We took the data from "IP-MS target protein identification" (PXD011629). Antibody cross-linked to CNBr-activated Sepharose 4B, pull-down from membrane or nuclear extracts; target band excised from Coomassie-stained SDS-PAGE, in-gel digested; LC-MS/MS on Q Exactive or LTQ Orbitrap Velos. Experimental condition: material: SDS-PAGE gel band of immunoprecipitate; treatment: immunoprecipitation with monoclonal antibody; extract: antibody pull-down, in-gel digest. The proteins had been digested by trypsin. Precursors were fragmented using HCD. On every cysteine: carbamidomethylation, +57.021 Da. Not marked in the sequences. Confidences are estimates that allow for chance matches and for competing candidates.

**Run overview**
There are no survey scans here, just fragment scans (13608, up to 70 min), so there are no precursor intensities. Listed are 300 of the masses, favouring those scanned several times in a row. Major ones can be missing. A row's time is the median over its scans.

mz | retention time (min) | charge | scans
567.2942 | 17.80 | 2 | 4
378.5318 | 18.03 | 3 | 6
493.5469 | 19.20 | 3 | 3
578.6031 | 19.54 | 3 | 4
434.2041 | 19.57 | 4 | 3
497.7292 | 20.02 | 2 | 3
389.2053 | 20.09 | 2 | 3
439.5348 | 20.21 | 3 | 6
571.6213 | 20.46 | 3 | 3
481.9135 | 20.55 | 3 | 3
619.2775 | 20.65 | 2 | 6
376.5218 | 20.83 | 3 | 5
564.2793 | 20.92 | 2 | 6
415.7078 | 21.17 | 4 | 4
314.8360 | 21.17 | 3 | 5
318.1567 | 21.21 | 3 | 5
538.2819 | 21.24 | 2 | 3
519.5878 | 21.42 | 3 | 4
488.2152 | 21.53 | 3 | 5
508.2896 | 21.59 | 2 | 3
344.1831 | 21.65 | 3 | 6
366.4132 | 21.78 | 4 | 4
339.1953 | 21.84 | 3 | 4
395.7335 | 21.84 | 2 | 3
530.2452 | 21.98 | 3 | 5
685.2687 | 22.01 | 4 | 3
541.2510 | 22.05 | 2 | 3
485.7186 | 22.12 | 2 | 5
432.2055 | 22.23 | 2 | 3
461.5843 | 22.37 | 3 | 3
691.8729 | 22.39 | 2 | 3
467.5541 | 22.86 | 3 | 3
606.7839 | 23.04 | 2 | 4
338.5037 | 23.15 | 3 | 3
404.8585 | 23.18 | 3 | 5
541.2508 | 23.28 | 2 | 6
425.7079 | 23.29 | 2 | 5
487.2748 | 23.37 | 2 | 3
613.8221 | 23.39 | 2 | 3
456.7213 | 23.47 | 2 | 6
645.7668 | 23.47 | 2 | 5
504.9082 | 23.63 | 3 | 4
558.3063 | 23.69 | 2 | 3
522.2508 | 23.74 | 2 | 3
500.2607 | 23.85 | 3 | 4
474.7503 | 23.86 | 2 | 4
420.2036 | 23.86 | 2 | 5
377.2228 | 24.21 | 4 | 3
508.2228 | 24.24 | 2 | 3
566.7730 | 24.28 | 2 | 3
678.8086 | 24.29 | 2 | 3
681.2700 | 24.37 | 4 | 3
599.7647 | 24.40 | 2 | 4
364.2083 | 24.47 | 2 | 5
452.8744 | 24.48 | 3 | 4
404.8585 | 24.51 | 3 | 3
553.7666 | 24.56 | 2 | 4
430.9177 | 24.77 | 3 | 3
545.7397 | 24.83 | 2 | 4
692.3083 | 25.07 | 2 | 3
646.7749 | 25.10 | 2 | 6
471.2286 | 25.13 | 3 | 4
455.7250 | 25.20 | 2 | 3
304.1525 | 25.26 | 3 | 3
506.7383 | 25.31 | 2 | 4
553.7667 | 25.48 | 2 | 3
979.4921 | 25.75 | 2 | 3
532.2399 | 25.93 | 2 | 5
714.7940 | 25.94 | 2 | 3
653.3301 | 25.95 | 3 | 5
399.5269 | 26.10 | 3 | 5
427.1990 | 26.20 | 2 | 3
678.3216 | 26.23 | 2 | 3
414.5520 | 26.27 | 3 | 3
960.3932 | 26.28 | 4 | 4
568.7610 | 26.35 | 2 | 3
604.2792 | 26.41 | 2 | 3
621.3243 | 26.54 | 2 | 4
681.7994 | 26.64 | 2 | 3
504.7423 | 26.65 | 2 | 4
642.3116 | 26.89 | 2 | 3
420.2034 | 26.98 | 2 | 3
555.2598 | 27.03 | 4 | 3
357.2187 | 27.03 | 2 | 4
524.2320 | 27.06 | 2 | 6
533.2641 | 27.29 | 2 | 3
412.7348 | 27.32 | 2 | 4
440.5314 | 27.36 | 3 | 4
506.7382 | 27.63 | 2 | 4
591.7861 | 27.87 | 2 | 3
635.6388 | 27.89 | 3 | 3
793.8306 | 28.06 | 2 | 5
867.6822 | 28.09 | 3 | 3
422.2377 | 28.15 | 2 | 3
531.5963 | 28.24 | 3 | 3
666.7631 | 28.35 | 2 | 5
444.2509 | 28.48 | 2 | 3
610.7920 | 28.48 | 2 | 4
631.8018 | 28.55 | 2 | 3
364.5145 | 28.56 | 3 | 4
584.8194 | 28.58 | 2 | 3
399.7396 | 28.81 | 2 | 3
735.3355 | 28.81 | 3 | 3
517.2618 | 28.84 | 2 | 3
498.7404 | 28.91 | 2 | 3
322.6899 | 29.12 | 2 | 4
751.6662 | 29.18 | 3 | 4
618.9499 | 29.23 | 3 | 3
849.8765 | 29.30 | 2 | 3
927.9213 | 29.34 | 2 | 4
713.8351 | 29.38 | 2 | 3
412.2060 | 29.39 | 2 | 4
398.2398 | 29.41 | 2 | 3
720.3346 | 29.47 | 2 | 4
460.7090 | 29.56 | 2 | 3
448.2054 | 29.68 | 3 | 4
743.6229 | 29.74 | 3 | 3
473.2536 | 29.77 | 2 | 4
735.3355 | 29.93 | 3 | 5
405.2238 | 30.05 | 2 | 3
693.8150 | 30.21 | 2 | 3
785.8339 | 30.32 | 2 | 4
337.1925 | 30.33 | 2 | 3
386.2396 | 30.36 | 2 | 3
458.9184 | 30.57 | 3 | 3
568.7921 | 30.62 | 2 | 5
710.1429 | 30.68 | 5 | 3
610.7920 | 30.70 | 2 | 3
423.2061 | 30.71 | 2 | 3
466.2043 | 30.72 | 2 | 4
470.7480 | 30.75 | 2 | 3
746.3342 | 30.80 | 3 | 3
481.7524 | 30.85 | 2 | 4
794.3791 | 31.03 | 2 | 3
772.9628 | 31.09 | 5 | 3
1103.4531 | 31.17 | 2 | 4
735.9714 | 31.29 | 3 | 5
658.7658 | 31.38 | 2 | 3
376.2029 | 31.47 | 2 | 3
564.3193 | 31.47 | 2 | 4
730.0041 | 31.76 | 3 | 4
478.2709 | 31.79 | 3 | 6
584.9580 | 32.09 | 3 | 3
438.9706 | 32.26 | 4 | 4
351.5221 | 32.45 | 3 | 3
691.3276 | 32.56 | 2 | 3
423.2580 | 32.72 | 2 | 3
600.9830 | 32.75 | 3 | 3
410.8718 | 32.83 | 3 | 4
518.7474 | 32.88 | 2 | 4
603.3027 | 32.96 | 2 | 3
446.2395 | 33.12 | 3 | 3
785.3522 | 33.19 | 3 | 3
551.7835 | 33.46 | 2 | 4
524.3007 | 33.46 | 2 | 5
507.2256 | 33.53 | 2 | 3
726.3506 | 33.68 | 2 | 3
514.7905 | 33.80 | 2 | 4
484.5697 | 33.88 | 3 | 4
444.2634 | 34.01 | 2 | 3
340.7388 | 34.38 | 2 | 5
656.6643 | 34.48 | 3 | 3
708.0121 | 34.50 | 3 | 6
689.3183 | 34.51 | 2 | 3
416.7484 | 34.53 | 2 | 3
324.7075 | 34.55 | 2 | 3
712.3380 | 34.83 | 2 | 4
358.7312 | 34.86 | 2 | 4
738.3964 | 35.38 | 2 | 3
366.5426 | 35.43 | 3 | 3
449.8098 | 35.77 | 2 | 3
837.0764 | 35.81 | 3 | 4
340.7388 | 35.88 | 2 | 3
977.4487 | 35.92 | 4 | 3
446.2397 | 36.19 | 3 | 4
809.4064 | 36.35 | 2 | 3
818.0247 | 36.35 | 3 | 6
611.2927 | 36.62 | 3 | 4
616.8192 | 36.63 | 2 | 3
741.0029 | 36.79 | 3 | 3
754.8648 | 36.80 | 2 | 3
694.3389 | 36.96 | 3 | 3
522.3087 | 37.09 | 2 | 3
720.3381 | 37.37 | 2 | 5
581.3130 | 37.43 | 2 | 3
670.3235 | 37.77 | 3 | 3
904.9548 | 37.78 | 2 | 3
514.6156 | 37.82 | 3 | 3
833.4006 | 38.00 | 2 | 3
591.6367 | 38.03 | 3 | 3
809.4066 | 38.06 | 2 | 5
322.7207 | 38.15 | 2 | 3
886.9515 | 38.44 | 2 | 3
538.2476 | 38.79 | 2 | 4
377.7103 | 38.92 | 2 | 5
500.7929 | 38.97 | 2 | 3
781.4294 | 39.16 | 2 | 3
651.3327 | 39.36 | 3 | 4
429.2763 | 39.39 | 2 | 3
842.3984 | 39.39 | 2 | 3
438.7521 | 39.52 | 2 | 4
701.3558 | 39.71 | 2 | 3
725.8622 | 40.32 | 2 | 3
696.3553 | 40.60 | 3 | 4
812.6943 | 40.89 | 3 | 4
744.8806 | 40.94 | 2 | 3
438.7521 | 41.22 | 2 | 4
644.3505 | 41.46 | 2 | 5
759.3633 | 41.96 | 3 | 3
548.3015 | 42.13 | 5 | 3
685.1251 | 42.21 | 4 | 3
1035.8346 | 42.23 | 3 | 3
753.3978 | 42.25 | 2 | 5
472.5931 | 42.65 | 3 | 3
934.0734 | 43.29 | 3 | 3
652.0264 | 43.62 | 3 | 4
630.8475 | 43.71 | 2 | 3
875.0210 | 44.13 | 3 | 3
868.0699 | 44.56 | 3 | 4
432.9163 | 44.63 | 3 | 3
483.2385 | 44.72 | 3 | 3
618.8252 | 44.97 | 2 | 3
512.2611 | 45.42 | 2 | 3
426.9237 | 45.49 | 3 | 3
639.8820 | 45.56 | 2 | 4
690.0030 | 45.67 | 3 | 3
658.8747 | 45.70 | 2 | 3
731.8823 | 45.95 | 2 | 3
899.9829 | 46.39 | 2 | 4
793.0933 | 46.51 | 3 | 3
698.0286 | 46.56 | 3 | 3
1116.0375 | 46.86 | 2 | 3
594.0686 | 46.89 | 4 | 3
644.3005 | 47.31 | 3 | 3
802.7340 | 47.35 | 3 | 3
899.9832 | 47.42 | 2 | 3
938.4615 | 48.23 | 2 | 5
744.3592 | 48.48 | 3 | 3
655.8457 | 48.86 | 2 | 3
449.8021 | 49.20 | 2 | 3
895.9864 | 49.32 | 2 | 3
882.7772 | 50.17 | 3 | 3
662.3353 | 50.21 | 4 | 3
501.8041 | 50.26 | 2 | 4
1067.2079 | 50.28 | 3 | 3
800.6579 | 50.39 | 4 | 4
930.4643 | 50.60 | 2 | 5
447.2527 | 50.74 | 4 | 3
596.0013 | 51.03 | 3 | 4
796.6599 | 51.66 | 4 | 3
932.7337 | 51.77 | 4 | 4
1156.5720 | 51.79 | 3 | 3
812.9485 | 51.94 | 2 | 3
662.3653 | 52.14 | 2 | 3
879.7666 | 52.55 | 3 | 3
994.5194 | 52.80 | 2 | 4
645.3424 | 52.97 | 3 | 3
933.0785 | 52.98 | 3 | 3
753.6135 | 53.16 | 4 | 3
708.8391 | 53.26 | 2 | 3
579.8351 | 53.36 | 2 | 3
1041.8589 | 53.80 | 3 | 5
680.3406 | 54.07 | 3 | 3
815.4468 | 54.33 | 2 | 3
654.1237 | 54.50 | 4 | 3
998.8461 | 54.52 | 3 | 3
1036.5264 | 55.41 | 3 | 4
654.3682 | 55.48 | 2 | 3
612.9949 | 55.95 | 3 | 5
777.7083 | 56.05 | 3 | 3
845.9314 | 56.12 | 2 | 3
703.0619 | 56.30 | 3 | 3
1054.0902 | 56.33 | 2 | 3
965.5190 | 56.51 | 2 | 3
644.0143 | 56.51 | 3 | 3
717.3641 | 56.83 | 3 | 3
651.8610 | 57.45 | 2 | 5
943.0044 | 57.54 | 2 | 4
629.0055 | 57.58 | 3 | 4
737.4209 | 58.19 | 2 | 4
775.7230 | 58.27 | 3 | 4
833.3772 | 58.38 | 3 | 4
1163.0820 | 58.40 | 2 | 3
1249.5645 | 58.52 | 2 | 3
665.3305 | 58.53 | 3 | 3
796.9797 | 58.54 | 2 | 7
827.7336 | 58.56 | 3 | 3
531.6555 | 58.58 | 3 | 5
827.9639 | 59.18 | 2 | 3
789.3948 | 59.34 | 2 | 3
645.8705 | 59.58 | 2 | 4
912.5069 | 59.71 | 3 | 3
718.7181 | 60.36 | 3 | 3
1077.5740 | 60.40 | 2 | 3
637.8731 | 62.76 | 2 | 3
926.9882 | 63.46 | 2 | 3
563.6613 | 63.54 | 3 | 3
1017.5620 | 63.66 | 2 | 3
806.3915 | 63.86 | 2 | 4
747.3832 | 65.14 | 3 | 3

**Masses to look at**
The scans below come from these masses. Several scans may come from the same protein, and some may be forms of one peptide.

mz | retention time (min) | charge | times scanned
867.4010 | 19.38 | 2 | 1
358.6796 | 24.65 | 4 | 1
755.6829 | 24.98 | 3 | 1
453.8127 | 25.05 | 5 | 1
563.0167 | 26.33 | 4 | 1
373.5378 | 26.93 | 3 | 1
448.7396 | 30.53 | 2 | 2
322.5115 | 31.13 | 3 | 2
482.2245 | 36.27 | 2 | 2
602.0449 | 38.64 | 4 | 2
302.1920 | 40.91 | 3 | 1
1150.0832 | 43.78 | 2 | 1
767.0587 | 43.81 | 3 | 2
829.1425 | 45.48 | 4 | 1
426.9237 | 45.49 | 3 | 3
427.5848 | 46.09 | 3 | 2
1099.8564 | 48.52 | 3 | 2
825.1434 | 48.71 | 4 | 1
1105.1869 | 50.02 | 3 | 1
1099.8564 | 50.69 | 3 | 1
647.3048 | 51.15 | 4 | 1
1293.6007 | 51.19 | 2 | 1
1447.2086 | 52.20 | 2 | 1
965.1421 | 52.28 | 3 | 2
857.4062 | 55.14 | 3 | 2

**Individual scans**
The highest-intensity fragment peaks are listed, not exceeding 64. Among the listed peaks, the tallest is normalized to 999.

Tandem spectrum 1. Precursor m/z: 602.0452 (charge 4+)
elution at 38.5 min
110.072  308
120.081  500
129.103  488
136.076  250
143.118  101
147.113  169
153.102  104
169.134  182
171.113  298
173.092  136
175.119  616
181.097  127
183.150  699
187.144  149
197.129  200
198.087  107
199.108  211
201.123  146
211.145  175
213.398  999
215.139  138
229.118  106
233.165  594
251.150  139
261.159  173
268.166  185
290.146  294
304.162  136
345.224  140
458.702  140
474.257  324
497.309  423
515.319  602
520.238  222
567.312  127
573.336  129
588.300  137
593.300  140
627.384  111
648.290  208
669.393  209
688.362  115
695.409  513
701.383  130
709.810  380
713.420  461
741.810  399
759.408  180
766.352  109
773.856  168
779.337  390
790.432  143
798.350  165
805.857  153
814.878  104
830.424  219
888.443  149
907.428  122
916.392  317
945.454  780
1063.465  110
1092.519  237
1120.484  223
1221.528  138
Peak identities: y1 = 175.12; y2 = 290.15; y4 = 520.24; y5 = 648.29; y6 = 779.34; y7 = 916.39; y7++ = 458.70; y8 = 1063.47; y9 = 1120.48; y10 = 1221.53; y13++ = 741.81; y14++ = 798.35; b5 = 515.32; b7 = 713.42; y13-CH4SO++ = 709.81; y14-CH4SO++ = 766.35; b5-H2O = 497.31; b7-H2O = 695.41; internal-PLG = 268.17; immonium H = 110.07; immonium F = 120.08
Proposed peptide: KLTATPTPLGGM[Oxidation]TGFHMQTEDR
Certainty: 0.99
From: Splicing factor 3B subunit 1 (SF3B1, O75533, Homo sapiens)

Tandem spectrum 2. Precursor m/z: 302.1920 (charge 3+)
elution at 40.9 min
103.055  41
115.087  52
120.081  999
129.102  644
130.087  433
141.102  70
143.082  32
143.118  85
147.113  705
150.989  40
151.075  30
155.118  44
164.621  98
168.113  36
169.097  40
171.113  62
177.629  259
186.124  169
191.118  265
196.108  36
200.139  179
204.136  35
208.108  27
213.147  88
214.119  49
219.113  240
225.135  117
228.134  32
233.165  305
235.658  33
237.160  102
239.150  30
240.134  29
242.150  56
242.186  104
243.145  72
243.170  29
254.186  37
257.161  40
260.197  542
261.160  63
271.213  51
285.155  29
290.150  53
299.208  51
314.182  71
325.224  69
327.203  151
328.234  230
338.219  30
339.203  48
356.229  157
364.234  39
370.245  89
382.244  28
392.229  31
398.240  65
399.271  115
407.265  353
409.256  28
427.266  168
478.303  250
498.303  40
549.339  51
Peak identities: y1 = 147.11; y2 = 260.20; y3 = 407.27; y3++ = 204.14; y4 = 478.30; y5 = 549.34; b2 = 186.12; b3 = 243.15; b4 = 356.23; b5 = 427.27; b6 = 498.30; y1-H2O = 129.10; y1-NH3 = 130.09; y2-H2O = 242.19; y2-NH3 = 243.17; b2-H2O = 168.11; b2-NH3 = 169.10; b3-H2O = 225.14; b4-H2O = 338.22; b4-NH3 = 339.20; b5-H2O = 409.26; b7-H2O++ = 314.18; a4 = 328.23; a5 = 399.27; internal-AA-CO = 115.09; internal-AA = 143.08; internal-GL-CO = 143.12; internal-GL = 171.11; internal-AF-CO = 191.12; internal-AF = 219.11; internal-FL-CO = 233.17; internal-GLA = 242.15; internal-FL = 261.16; internal-AAF = 290.15; internal-KGL = 299.21; internal-KGLA = 370.25; immonium F = 120.08
Proposed peptide: GKGLAAFLK
Certainty: 0.99
From: Splicing factor 3B subunit 1 (SF3B1, O75533, Homo sapiens)

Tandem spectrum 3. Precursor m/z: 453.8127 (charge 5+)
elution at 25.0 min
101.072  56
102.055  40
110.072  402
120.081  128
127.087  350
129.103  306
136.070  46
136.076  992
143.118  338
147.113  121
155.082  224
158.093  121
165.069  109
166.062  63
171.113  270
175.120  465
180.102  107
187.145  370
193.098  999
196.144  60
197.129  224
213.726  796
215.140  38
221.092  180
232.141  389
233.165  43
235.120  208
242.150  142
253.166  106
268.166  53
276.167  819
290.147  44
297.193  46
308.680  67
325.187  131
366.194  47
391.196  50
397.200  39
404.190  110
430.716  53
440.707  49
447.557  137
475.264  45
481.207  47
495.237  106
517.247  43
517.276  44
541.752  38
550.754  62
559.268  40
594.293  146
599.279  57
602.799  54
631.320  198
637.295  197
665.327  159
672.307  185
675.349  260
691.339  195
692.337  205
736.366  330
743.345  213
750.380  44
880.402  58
Peak identities: y1 = 175.12; y2 = 276.17; y6 = 672.31; y7 = 743.35; y8 = 880.40; y8++ = 440.71; b2 = 221.09; b4 = 391.20; y1-NH3 = 158.09; a2 = 193.10; internal-LGP = 268.17; immonium Q = 101.07; immonium H = 110.07; immonium Y = 136.08
Proposed peptide: GYLGPPHQGPPM[Oxidation]HHASGHDTR
Certainty: 0.90
From: Cleavage stimulation factor subunit 2 tau variant (CSTF2T, Q9H0L4, Homo sapiens)

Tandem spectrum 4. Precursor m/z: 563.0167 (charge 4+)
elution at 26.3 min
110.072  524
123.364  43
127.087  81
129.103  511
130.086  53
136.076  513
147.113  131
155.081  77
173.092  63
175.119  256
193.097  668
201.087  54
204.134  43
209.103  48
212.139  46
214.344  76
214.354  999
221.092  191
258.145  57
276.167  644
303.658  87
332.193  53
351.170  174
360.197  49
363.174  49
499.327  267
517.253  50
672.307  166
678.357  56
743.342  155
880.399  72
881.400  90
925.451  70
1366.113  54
Compared with scan 3, the neutral mass is about 15.99 Da lighter. The peaks in common include scan 3's b2, y1, y2, y6, y7 and y8.
Peak identities: y1 = 175.12; y2 = 276.17; y6 = 672.31; y7 = 743.34; y8 = 880.40; y16++ = 881.40; b2 = 221.09; y7-H2O++ = 363.17; a2 = 193.10; internal-GP-CO = 127.09; internal-GP = 155.08; internal-HA = 209.10; internal-PPHQG = 517.25; immonium H = 110.07; immonium Y = 136.08
Proposed peptide: GYLGPPHQGPPMHHASGHDTR
Certainty: 0.90
From: Cleavage stimulation factor subunit 2 tau variant (CSTF2T, Q9H0L4, Homo sapiens)

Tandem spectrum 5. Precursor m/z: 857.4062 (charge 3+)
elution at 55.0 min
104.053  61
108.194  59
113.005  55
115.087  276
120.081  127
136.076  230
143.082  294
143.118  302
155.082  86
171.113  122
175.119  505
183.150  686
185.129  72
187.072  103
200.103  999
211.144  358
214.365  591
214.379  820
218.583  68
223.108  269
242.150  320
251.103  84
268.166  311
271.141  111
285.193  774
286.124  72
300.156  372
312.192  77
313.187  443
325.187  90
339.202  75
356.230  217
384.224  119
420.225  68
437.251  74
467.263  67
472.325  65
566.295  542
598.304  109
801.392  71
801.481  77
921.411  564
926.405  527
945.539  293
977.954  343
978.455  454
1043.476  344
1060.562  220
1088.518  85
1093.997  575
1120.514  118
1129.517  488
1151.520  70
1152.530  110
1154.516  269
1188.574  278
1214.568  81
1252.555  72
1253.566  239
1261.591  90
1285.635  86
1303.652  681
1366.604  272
Peak identities: y1 = 175.12; y3 = 437.25; y4 = 566.30; y7 = 926.41; y9 = 1154.52; y11 = 1366.60; y15++ = 921.41; y16++ = 977.95; y17++ = 1043.48; y18++ = 1094.00; y19++ = 1129.52; y21++ = 1214.57; b2 = 143.08; b3 = 200.10; b4 = 313.19; b5 = 384.22; y3-NH3 = 420.23; y19-H2O++ = 1120.51; b6-H2O = 467.26; b7-H2O = 598.30; a2 = 115.09; a4 = 285.19; a5 = 356.23; internal-GL-CO = 143.12; internal-GL = 171.11; internal-LA = 185.13; internal-AGL = 242.15; immonium M = 104.05; immonium Y = 136.08; y16++ M+1 = 978.46
Proposed peptide: AAGLATMISTMRPDIDNMDEYVR
Certainty: 0.99
From: Splicing factor 3B subunit 1 (SF3B1, O75533, Homo sapiens)

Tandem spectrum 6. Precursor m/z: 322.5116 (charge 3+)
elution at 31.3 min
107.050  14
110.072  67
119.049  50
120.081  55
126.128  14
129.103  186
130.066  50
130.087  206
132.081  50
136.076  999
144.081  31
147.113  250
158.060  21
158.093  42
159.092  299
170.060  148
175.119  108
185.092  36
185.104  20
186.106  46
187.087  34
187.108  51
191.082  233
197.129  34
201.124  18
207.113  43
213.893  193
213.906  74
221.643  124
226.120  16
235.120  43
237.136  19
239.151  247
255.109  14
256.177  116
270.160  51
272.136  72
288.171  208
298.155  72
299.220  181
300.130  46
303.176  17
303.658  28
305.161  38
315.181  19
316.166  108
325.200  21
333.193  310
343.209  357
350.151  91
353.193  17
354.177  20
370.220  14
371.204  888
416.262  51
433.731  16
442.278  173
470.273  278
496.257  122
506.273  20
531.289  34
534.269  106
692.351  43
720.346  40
Peak identities: y1 = 147.11; y2 = 333.19; y3 = 496.26; y6++ = 433.73; b2 = 256.18; b3 = 371.20; b3++ = 186.11; b4 = 470.27; y1-H2O = 129.10; y1-NH3 = 130.09; y2-H2O = 315.18; y2-NH3 = 316.17; b2-NH3 = 239.15; b3-H2O = 353.19; b3-NH3 = 354.18; a3 = 343.21; a4 = 442.28; internal-RD = 272.14; internal-YW = 350.15; internal-RDVY = 534.27; immonium Y = 136.08; immonium W = 159.09
Proposed peptide: VRDVYWK
Certainty: 0.99
From: Splicing factor 3B subunit 1 (SF3B1, O75533, Homo sapiens)

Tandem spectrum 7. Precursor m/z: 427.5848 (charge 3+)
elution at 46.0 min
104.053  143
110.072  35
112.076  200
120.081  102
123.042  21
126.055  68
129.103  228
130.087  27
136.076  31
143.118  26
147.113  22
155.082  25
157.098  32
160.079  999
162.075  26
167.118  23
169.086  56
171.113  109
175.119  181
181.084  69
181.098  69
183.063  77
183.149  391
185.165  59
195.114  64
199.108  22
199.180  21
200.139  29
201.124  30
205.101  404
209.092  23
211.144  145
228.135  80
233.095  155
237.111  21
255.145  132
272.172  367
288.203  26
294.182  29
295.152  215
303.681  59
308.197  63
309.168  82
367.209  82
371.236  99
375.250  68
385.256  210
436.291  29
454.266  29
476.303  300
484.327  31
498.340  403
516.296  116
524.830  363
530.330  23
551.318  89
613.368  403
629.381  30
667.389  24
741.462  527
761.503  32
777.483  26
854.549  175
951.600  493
Peak identities: y1 = 175.12; y2 = 272.17; y3 = 385.26; y4 = 498.34; y5 = 613.37; y6 = 741.46; y6++ = 371.24; y7 = 854.55; y8 = 951.60; y8++ = 476.30; y9++ = 524.83; b2 = 233.10; y2-NH3 = 255.15; a2 = 205.10; internal-PP-CO = 167.12; internal-TP-CO = 171.11; internal-TP-H2O = 181.10; internal-PI-CO = 183.15; internal-PP = 195.11; internal-TP = 199.11; internal-PI = 211.14; internal-PPI = 308.20; internal-PPIK = 436.29; internal-PIKD = 454.27; internal-PPIKD = 551.32; immonium M = 104.05
Proposed peptide: MTPPIKDLLPR
Certainty: 0.99
From: Splicing factor 3B subunit 1 (SF3B1, O75533, Homo sapiens)

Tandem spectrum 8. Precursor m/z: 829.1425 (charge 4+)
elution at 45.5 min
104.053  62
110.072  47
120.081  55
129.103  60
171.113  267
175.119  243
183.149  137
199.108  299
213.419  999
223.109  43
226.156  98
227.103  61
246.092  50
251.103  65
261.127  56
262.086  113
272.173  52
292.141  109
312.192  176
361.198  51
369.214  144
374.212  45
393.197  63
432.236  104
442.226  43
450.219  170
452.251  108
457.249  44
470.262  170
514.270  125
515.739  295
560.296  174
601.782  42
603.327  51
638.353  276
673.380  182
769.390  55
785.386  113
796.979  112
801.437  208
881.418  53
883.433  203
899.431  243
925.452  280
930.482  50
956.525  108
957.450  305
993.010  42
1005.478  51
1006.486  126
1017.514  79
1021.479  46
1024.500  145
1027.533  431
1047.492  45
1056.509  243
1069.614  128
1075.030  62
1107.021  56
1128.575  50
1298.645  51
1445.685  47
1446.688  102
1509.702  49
Peak identities: y1 = 175.12; y2 = 361.20; y3 = 432.24; y4 = 560.30; y5 = 673.38; y6 = 801.44; y7 = 930.48; y8 = 1027.53; y8++ = 514.27; y9 = 1128.58; y16++ = 957.45; y18++ = 1056.51; y19++ = 1107.02; b2 = 199.11; b3 = 312.19; b4 = 369.21; b5 = 470.26; b7 = 638.35; b8 = 785.39; b9 = 899.43; y18-H2O++ = 1047.49; b5-H2O = 452.25; b9-H2O = 881.42; a2 = 171.11; internal-PE = 227.10; internal-NM = 246.09; internal-M[Oxidation]N = 262.09; internal-PGH = 292.14; internal-PTPGHI = 603.33; immonium M = 104.05; immonium H = 110.07
Proposed peptide: TPIGTPAM[Oxidation]NMATPTPGHIMSM[Dioxidation]TPEQLQAWR
Certainty: 0.35
Close rivals: TPIGTPAM[Oxidation]NMATPTPGHIM[Dioxidation]SMTPEQLQAWR (prob. 0.25); TPLGTPAM[Oxidation]NMATPTPGHLM[Dioxidation]SMTPEQLQAWR (prob. 0.25)
From: Splicing factor 3B subunit 1 (SF3B1, O75533, Homo sapiens)

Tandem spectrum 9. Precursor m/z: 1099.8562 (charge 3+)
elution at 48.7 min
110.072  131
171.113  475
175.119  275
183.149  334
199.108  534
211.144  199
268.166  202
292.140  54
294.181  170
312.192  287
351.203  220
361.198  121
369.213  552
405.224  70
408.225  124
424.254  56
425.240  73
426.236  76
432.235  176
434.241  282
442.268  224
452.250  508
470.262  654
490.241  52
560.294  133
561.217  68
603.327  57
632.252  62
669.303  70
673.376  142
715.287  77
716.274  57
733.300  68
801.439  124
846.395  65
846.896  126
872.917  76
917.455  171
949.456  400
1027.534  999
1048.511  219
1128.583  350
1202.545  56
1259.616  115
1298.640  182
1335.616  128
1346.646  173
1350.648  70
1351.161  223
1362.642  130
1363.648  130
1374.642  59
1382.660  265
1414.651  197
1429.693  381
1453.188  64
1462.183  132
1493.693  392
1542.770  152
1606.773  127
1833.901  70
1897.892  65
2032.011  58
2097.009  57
Peak identities: y1 = 175.12; y2 = 361.20; y3 = 432.24; y4 = 560.29; y5 = 673.38; y6 = 801.44; y8 = 1027.53; y9 = 1128.58; y10 = 1259.62; y11 = 1346.65; y12 = 1493.69; y13 = 1606.77; y16 = 1897.89; y16++ = 949.46; y18++ = 1048.51; y25++ = 1414.65; b2 = 199.11; b3 = 312.19; b4 = 369.21; b5 = 470.26; b12 = 1202.55; b17++ = 846.40; y12-CH4SO = 1429.69; y13-CH4SO = 1542.77; y16-CH4SO = 1833.90; y16-CH4SO++ = 917.46; y18-CH4SO = 2032.01; b3-H2O = 294.18; b4-H2O = 351.20; b5-H2O = 452.25; b14-H2O = 1382.66; a2 = 171.11; a5 = 442.27; internal-PI-CO = 183.15; internal-PI = 211.14; internal-PIG = 268.17; internal-PGH = 292.14; internal-PGHI = 405.22; internal-PTPGH = 490.24; internal-PAM[Oxidation]NM = 561.22; internal-PTPGHI = 603.33; internal-PAM[Oxidation]NMA = 632.25; immonium H = 110.07; b17++ M+1 = 846.90
Proposed peptide: TPIGTPAM[Oxidation]NMATPTPGHIM[Oxidation]SMTPEQLQAWR
Certainty: 0.30
Close rivals: TPLGTPAM[Oxidation]NMATPTPGHLM[Oxidation]SMTPEQLQAWR (prob. 0.30); TPIGTPAMNM[Oxidation]ATPTPGHIM[Oxidation]SMTPEQLQAWR (prob. 0.25); TPIGTPAM[Oxidation]NMATPTPGHIMSM[Oxidation]TPEQLQAWR (prob. 0.10)
From: Splicing factor 3B subunit 1 (SF3B1, O75533, Homo sapiens)

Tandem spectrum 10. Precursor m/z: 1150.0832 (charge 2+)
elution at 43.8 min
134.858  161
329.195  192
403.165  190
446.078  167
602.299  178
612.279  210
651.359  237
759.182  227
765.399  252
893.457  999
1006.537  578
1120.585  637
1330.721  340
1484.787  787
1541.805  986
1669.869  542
Peak identities: y3 = 329.20; y6 = 651.36; y8 = 765.40; y10 = 893.46; y11 = 1006.54; y12 = 1120.59; y14 = 1330.72; y16 = 1484.79; y17 = 1541.81; y18 = 1669.87; b4 = 403.17; b7-H2O = 612.28
Proposed peptide: GPM[Oxidation]TGGIQGPGPINIGAGGPPQGPR
Certainty: 0.90
From: Cleavage stimulation factor subunit 2 tau variant (CSTF2T, Q9H0L4, Homo sapiens)

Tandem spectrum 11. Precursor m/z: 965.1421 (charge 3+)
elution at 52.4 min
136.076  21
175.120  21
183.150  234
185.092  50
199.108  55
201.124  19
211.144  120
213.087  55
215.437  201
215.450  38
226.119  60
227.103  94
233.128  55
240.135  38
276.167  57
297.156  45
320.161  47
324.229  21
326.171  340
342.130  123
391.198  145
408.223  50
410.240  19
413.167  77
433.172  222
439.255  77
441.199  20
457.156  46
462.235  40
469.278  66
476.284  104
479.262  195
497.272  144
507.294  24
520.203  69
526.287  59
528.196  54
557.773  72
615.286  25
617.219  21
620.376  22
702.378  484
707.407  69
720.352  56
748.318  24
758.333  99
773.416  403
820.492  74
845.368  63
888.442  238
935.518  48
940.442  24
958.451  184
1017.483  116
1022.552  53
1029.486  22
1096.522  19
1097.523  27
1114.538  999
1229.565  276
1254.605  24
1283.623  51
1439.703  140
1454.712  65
Peak identities: y1 = 175.12; y2 = 276.17; y4 = 476.28; y6 = 702.38; y7 = 773.42; y8 = 888.44; y9 = 1017.48; y10 = 1114.54; y10++ = 557.77; y11 = 1229.57; y11++ = 615.29; y13 = 1439.70; y13++ = 720.35; b2 = 201.12; b6 = 497.27; b8 = 707.41; b9 = 820.49; b10 = 935.52; b11 = 1022.55; b15 = 1454.71; y10-H2O = 1096.52; b3-H2O = 240.14; b5-H2O = 408.22; b6-H2O = 479.26; a6 = 469.28; internal-PI-CO = 183.15; internal-SP = 185.09; internal-PE-CO = 199.11; internal-PI = 211.14; internal-DP = 213.09; internal-GPA = 226.12; internal-PE = 227.10; internal-GPAA = 297.16; internal-PII = 324.23; internal-DPI = 326.17; internal-DPE = 342.13; internal-PEDA = 413.17; internal-PYGD = 433.17; internal-PIID = 439.26; internal-DPID = 441.20; internal-DPED = 457.16; internal-PIIDS = 526.29; immonium Y = 136.08
Proposed peptide: SLGPAAPIIDSPYGDPIDPEDAPESITR
Certainty: 0.99
From: Cleavage stimulation factor subunit 2 tau variant (CSTF2T, Q9H0L4, Homo sapiens)

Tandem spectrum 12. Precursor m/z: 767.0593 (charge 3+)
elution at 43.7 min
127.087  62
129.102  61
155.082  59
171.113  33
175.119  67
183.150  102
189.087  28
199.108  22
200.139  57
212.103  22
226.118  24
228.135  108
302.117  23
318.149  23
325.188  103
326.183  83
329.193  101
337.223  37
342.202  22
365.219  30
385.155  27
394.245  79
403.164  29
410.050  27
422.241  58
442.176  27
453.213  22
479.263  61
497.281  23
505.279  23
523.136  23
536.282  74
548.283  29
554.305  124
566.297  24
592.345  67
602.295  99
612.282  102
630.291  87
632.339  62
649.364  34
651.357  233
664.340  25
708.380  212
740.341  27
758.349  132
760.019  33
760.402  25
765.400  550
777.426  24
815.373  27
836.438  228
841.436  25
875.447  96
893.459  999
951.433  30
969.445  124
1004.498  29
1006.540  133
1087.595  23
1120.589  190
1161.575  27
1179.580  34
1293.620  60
The same neutral mass as scan 10, at another charge and at about the same time. Shared peaks include scan 10's b4, y3, y6, y8, y10, y11 and y12.
Peak identities: y1 = 175.12; y3 = 329.19; y5 = 554.31; y6 = 651.36; y6++ = 326.18; y7 = 708.38; y8 = 765.40; y9 = 836.44; y10 = 893.46; y11 = 1006.54; y12 = 1120.59; b2 = 155.08; b3 = 302.12; b4 = 403.16; b7 = 630.29; b8 = 758.35; b9 = 815.37; b11 = 969.45; b13 = 1179.58; b14 = 1293.62; b4-H2O = 385.16; b5-H2O = 442.18; b6-CH4SO = 453.21; b7-CH4SO = 566.30; b7-H2O = 612.28; b8-H2O = 740.34; b11-H2O = 951.43; b13-H2O = 1161.58; a2 = 127.09; a7 = 602.30; internal-GI = 171.11; internal-IN-CO = 200.14; internal-GPG = 212.10; internal-PQ = 226.12; internal-IN = 228.14; internal-PIN = 325.19; internal-PGPI = 365.22; internal-PGPIN = 479.26; internal-PGPINI = 592.35
Proposed peptide: GPM[Oxidation]TGGIQGPGPINIGAGGPPQGPR
Certainty: 0.99
From: Cleavage stimulation factor subunit 2 tau variant (CSTF2T, Q9H0L4, Homo sapiens)

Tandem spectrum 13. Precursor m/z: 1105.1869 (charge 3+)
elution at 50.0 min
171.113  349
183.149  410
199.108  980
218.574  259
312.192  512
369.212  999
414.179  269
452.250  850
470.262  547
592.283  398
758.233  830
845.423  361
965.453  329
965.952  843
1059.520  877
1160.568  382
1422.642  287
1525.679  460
Peak identities: y4 = 592.28; y8 = 1059.52; y9 = 1160.57; y12 = 1525.68; y16++ = 965.45; y25++ = 1422.64; b2 = 199.11; b3 = 312.19; b4 = 369.21; b5 = 470.26; b5-H2O = 452.25; a2 = 171.11; internal-PAMN = 414.18
Proposed peptide: TPIGTPAMNMATPTPGHIMSM[Oxidation]TPEQLQAW[Dioxidation]R
Certainty: 0.20
Close rivals: TPIGTPAMNMATPTPGHIM[Oxidation]SMTPEQLQAW[Dioxidation]R (prob. 0.10); TPLGTPAMNMATPTPGHLM[Oxidation]SMTPEQLQAW[Dioxidation]R (prob. 0.10)
From: Splicing factor 3B subunit 1 (SF3B1, O75533, Homo sapiens), if the peptide is right

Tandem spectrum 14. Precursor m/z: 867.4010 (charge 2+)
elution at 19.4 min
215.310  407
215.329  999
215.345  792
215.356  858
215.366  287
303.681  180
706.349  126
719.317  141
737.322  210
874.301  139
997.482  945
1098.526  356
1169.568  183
Peak identities: y8 = 706.35; y11 = 997.48; y12 = 1098.53; y13 = 1169.57; b8 = 737.32; b8-H2O = 719.32
Proposed peptide: GDTPGHATPGHGGATSSAR
Certainty: 0.60
From: Splicing factor 3B subunit 1 (SF3B1, O75533, Homo sapiens), if the peptide is right

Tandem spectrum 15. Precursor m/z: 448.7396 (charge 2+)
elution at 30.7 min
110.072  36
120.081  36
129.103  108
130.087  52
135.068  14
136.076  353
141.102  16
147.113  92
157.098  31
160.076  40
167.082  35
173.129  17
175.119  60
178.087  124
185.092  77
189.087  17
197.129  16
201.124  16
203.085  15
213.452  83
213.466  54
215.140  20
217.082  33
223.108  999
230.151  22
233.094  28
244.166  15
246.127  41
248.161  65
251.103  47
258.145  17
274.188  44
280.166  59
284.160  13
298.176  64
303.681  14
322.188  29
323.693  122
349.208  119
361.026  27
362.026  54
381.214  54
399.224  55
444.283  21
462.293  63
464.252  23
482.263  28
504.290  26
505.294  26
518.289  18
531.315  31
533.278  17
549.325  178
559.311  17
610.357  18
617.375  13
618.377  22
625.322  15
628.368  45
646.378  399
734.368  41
Peak identities: y1 = 147.11; y2 = 248.16; y3 = 349.21; y4 = 462.29; y5 = 549.33; y6 = 646.38; y6++ = 323.69; b2 = 251.10; y1-H2O = 129.10; y1-NH3 = 130.09; y2-H2O = 230.15; y4-H2O = 444.28; y5-H2O = 531.32; y6-H2O = 628.37; b2-H2O = 233.09; a2 = 223.11; internal-PS-CO = 157.10; internal-PS-H2O = 167.08; internal-SL-CO = 173.13; internal-PS = 185.09; internal-LT-H2O = 197.13; internal-SL = 201.12; internal-LT = 215.14; internal-PSL-H2O = 280.17; internal-PSL = 298.18; internal-PSLT = 399.22; immonium Y = 136.08
Proposed peptide: SYPSLTTK
Certainty: 0.99
From: 116 kDa U5 small nuclear ribonucleoprotein component (EFTUD2, Q15029, Homo sapiens)

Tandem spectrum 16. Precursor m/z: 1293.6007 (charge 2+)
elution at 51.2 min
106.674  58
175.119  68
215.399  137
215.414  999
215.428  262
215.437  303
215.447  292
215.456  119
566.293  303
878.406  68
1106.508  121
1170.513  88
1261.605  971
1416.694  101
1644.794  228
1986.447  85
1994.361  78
Against scan 5, this peptide measures about 15.99 Da heavier. The peaks in common include that scan's y1 and y4. Moved by the same mass: scan 5's y9 to 1170.51.
Peak identities: y1 = 175.12; y4 = 566.29; y9 = 1170.51; b14 = 1416.69; b16 = 1644.79; y7-CH4SO = 878.41; y9-CH4SO = 1106.51; parent-CH4SO++ = 1261.61
Proposed peptide: AAGLATMISTMRPDIDNM[Oxidation]DEYVR
Certainty: 0.60
From: Splicing factor 3B subunit 1 (SF3B1, O75533, Homo sapiens), if the peptide is right

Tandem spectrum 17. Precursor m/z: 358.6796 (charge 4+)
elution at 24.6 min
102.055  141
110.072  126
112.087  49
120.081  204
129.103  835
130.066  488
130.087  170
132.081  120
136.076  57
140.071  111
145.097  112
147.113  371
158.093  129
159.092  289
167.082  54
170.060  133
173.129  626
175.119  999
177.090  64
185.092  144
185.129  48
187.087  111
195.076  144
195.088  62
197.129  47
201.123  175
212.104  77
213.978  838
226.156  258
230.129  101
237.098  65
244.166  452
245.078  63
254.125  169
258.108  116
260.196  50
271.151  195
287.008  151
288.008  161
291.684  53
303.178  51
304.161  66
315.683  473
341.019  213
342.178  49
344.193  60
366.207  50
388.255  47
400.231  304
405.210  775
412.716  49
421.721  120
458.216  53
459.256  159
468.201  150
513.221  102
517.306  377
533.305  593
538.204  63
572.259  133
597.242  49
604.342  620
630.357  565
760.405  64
Peak identities: y1 = 175.12; y2 = 304.16; y3 = 405.21; y4 = 533.31; y5 = 630.36; y5++ = 315.68; y6++ = 366.21; b2 = 271.15; b4 = 572.26; y1-NH3 = 158.09; y7-H2O++ = 421.72; b2-NH3 = 254.13; internal-RWD = 458.22; immonium E = 102.06; immonium R-NH3 = 112.09; immonium W = 159.09
Proposed peptide: NRWDETPKTER
Certainty: 0.99
From: Splicing factor 3B subunit 1 (SF3B1, O75533, Homo sapiens)

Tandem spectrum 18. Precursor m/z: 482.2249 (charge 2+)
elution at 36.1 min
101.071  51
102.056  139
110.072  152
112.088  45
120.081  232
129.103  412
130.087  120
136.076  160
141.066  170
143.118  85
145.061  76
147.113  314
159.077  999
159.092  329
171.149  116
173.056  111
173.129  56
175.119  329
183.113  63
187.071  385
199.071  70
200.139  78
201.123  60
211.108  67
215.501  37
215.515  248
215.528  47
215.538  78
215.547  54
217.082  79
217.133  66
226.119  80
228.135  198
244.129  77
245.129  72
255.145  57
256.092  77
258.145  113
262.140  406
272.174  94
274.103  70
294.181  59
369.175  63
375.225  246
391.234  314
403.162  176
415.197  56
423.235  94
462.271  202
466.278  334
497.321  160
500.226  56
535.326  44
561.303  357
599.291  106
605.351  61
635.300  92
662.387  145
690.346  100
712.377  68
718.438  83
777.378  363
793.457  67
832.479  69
Peak identities: no ion series assigned
Proposed peptide: not identified

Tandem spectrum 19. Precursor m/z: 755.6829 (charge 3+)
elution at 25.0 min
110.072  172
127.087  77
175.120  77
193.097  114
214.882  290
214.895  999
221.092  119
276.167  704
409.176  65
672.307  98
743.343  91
Same neutral mass as scan 3, at another charge and at about the same time. The peaks in common include scan 3's b2, y1, y2, y6 and y7.
Peak identities: y1 = 175.12; y2 = 276.17; y6 = 672.31; y7 = 743.34; b2 = 221.09; a2 = 193.10; immonium H = 110.07
Proposed peptide: GYLGPPHQGPPM[Oxidation]HHASGHDTR
Certainty: 0.90
From: Cleavage stimulation factor subunit 2 tau variant (CSTF2T, Q9H0L4, Homo sapiens)

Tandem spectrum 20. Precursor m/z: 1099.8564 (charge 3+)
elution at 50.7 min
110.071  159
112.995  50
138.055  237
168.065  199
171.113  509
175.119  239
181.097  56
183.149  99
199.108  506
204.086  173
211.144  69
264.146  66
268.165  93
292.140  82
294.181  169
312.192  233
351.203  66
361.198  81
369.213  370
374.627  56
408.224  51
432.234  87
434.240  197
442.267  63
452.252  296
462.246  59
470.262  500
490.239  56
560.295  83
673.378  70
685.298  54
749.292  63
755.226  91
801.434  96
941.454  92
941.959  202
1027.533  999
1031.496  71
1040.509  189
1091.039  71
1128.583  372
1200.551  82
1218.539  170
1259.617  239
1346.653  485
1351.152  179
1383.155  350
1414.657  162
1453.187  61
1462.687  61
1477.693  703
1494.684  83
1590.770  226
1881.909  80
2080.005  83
Peak identities: y1 = 175.12; y2 = 361.20; y3 = 432.23; y4 = 560.30; y5 = 673.38; y6 = 801.43; y8 = 1027.53; y9 = 1128.58; y10 = 1259.62; y11 = 1346.65; y12 = 1477.69; y13 = 1590.77; y16 = 1881.91; y16++ = 941.45; y18 = 2080.01; y18++ = 1040.51; y19++ = 1091.04; y25++ = 1414.66; b2 = 199.11; b3 = 312.19; b4 = 369.21; b5 = 470.26; b12 = 1218.54; y18-H2O++ = 1031.50; b2-H2O = 181.10; b3-H2O = 294.18; b4-H2O = 351.20; b5-H2O = 452.25; a2 = 171.11; a5 = 442.27; internal-PI-CO = 183.15; internal-PI = 211.14; internal-PIG = 268.17; internal-PGH = 292.14; internal-PTPGH = 490.24; immonium H = 110.07; y16++ M+1 = 941.96
Proposed peptide: TPIGTPAM[Oxidation]NM[Oxidation]ATPTPGHIMSMTPEQLQAWR
Certainty: 0.50
Close rivals: TPLGTPAM[Oxidation]NM[Oxidation]ATPTPGHLMSMTPEQLQAWR (prob. 0.50)
Mass alone cannot separate the I and L versions.
From: Splicing factor 3B subunit 1 (SF3B1, O75533, Homo sapiens)

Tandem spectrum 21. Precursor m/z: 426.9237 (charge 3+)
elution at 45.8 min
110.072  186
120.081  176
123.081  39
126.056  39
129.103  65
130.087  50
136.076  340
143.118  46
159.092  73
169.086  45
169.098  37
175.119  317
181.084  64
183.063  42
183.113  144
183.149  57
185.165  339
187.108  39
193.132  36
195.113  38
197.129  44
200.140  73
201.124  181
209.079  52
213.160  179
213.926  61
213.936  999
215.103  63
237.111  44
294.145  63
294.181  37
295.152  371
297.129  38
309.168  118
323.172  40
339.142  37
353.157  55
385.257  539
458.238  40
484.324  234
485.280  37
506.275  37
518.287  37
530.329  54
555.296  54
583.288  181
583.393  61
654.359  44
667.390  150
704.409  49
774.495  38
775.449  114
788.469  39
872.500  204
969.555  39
Peak identities: y1 = 175.12; y3 = 385.26; y3++ = 193.13; y4 = 484.32; y6 = 704.41; y7 = 775.45; y8 = 872.50; y9 = 969.56; y9++ = 485.28; b2 = 213.16; a2 = 185.17; internal-PPAG = 323.17; internal-PPPAGY = 583.29; immonium Y = 136.08
Proposed peptide: VLPPPAGYVPIR
Certainty: 0.99
From: Splicing factor 3B subunit 1 (SF3B1, O75533, Homo sapiens)

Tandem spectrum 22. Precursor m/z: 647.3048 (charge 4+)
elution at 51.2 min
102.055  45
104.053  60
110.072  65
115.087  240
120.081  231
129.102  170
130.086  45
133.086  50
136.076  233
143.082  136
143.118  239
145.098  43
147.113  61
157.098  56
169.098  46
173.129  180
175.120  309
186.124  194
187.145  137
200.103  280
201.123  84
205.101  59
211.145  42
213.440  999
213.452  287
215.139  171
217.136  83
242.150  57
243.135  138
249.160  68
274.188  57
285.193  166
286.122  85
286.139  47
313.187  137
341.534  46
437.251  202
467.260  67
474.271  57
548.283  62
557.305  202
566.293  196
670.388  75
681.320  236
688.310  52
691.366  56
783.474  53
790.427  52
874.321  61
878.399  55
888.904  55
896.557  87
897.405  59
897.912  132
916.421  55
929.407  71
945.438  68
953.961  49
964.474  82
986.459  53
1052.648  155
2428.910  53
Compared with scan 5, the neutral mass is about 15.99 Da heavier. The peaks in common include scan 5's b2, b3, b4, y1, y3 and y4. Moved by the same mass, divided by the ion's charge: scan 5's y15++ to 929.41.
Peak identities: y1 = 175.12; y2 = 274.19; y3 = 437.25; y4 = 566.29; y5 = 681.32; y15++ = 929.41; b2 = 143.08; b3 = 200.10; b4 = 313.19; y4-H2O = 548.28; y15-CH4SO++ = 897.41; b6-H2O = 467.26; a2 = 115.09; a4 = 285.19; internal-AGL = 242.15; immonium E = 102.06; immonium M = 104.05; immonium Y = 136.08
Proposed peptide: AAGLATMISTM[Oxidation]RPDIDNMDEYVR
Certainty: 0.55
Close rivals: AAGLATMISTMRPDIDNM[Oxidation]DEYVR (prob. 0.35)
The site of the modification is ambiguous.
From: Splicing factor 3B subunit 1 (SF3B1, O75533, Homo sapiens)

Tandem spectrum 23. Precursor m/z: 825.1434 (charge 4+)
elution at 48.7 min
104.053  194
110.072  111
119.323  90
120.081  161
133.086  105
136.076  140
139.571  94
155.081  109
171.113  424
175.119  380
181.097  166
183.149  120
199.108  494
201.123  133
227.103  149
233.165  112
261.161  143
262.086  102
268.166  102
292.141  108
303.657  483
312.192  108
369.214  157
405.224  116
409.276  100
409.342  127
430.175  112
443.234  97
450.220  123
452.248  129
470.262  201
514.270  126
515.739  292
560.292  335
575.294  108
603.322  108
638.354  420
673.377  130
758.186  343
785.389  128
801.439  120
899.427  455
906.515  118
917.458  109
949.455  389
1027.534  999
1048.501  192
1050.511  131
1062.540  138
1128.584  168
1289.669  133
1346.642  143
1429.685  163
Peak identities: y1 = 175.12; y4 = 560.29; y5 = 673.38; y6 = 801.44; y8 = 1027.53; y8++ = 514.27; y9 = 1128.58; y11 = 1346.64; y16++ = 949.46; y18++ = 1048.50; b2 = 199.11; b3 = 312.19; b4 = 369.21; b5 = 470.26; b7 = 638.35; b8 = 785.39; b9 = 899.43; y12-CH4SO = 1429.69; y16-CH4SO++ = 917.46; b2-H2O = 181.10; b5-H2O = 452.25; a2 = 171.11; internal-PG = 155.08; internal-PE = 227.10; internal-M[Oxidation]N = 262.09; internal-PIG = 268.17; internal-PGH = 292.14; internal-PGHI = 405.22; internal-PAM[Oxidation]N = 430.18; internal-PTPGHI = 603.32; immonium M = 104.05; immonium H = 110.07
Proposed peptide: TPIGTPAM[Oxidation]NMATPTPGHIM[Oxidation]SMTPEQLQAWR
Certainty: 0.40
Close rivals: TPLGTPAM[Oxidation]NMATPTPGHLM[Oxidation]SMTPEQLQAWR (prob. 0.40); TPIGTPAM[Oxidation]NMATPTPGHIMSM[Oxidation]TPEQLQAWR (prob. 0.05); TPIGTPAMNM[Oxidation]ATPTPGHIM[Oxidation]SMTPEQLQAWR (prob. 0.05)
From: Splicing factor 3B subunit 1 (SF3B1, O75533, Homo sapiens)

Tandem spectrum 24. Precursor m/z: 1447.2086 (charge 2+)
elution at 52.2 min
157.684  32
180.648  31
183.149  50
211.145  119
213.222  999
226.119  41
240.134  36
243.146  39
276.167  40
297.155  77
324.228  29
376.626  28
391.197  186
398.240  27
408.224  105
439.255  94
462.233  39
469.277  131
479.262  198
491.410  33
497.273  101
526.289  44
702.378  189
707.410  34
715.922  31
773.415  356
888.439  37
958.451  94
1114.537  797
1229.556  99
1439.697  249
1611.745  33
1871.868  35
Same neutral mass as scan 11, in a different charge state and at about the same time. The peaks in common include that scan's b8, y2, y6, y7, y8, y10, y11 and y13.
Peak identities: y2 = 276.17; y6 = 702.38; y7 = 773.42; y8 = 888.44; y10 = 1114.54; y11 = 1229.56; y13 = 1439.70; y15 = 1611.75; y17 = 1871.87; b6 = 497.27; b8 = 707.41; b3-H2O = 240.13; b5-H2O = 408.22; b6-H2O = 479.26; a6 = 469.28; internal-PI-CO = 183.15; internal-PI = 211.15; internal-GPA = 226.12; internal-GPAA = 297.16; internal-PII = 324.23; internal-PIID = 439.26; internal-PIIDS = 526.29
Proposed peptide: SLGPAAPIIDSPYGDPIDPEDAPESITR
Certainty: 0.90
From: Cleavage stimulation factor subunit 2 tau variant (CSTF2T, Q9H0L4, Homo sapiens)

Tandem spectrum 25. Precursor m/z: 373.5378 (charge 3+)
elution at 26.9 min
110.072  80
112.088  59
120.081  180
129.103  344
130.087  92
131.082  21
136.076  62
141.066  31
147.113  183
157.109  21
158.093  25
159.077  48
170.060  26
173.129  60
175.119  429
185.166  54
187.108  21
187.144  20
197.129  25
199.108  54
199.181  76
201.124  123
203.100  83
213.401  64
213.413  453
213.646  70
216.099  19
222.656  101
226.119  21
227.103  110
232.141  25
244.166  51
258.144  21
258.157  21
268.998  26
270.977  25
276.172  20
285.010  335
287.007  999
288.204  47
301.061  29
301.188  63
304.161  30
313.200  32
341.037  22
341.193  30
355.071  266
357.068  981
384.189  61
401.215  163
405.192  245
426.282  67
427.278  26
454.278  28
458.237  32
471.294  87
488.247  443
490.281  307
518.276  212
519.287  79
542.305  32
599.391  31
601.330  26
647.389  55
Peak identities: y1 = 175.12; y2 = 304.16; y3 = 401.22; y4 = 488.25; y5 = 601.33; b2 = 258.16; b3 = 405.19; b3++ = 203.10; b4 = 518.28; y1-H2O = 157.11; y1-NH3 = 158.09; y3-NH3 = 384.19; b3-CH4SO = 341.19; b4-CH4SO = 454.28; a4 = 490.28; immonium R-NH3 = 112.09
Proposed peptide: RTM[Oxidation]IISPER
Certainty: 0.99
From: Splicing factor 3B subunit 1 (SF3B1, O75533, Homo sapiens)

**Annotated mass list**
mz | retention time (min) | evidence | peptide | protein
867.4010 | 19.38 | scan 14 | GDTPGHATPGHGGATSSAR (uncertain) | SF3B1, if the peptide is right
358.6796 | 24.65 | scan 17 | NRWDETPKTER | SF3B1
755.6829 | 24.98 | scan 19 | GYLGPPHQGPPM[Oxidation]HHASGHDTR | CSTF2T
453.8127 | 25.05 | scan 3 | GYLGPPHQGPPM[Oxidation]HHASGHDTR | CSTF2T
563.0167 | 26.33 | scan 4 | GYLGPPHQGPPMHHASGHDTR | CSTF2T
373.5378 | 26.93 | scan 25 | RTM[Oxidation]IISPER | SF3B1
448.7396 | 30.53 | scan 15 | SYPSLTTK | EFTUD2
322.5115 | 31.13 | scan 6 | VRDVYWK | SF3B1
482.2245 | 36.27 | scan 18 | no label | -
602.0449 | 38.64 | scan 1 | KLTATPTPLGGM[Oxidation]TGFHMQTEDR | SF3B1
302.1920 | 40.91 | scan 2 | GKGLAAFLK | SF3B1
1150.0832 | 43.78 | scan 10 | GPM[Oxidation]TGGIQGPGPINIGAGGPPQGPR | CSTF2T
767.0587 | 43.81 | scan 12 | GPM[Oxidation]TGGIQGPGPINIGAGGPPQGPR | CSTF2T
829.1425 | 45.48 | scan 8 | TPIGTPAM[Oxidation]NMATPTPGHIMSM[Dioxidation]TPEQLQAWR (site uncertain) | SF3B1
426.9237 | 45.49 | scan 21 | VLPPPAGYVPIR | SF3B1
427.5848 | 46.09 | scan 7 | MTPPIKDLLPR | SF3B1
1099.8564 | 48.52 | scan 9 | TPIGTPAM[Oxidation]NMATPTPGHIM[Oxidation]SMTPEQLQAWR (site uncertain) | SF3B1
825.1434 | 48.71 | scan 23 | TPIGTPAM[Oxidation]NMATPTPGHIM[Oxidation]SMTPEQLQAWR (site uncertain) | SF3B1
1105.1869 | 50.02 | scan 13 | TPIGTPAMNMATPTPGHIMSM[Oxidation]TPEQLQAW[Dioxidation]R (only a guess) | SF3B1, if the peptide is right
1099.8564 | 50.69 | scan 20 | TPIGTPAM[Oxidation]NM[Oxidation]ATPTPGHIMSMTPEQLQAWR (I or L uncertain) | SF3B1
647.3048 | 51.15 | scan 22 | AAGLATMISTM[Oxidation]RPDIDNMDEYVR (site uncertain) | SF3B1
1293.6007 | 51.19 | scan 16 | AAGLATMISTMRPDIDNM[Oxidation]DEYVR (uncertain) | SF3B1, if the peptide is right
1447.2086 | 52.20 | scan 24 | SLGPAAPIIDSPYGDPIDPEDAPESITR | CSTF2T
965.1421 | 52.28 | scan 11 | SLGPAAPIIDSPYGDPIDPEDAPESITR | CSTF2T
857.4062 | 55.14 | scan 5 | AAGLATMISTMRPDIDNMDEYVR | SF3B1

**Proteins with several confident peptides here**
- Scans 1, 2, 5, 6, 7, 8, 9, 17, 20, 21, 22, 23 and 25: 9 peptides of Splicing factor 3B subunit 1 (SF3B1, O75533, Homo sapiens). These scans cover residues 124-132, 291-301, 358-387, 414-425, 430-451, 603-625, 740-748, 1009-1019 and 1261-1267 of its 1304 residues. Scans 13, 14 and 16 may belong here too.
- Scans 3, 4, 10, 11, 12, 19 and 24: 3 peptides of Cleavage stimulation factor subunit 2 tau variant (CSTF2T, Q9H0L4, Homo sapiens). These scans cover residues 103-130, 353-373 and 469-493 of its 616 residues.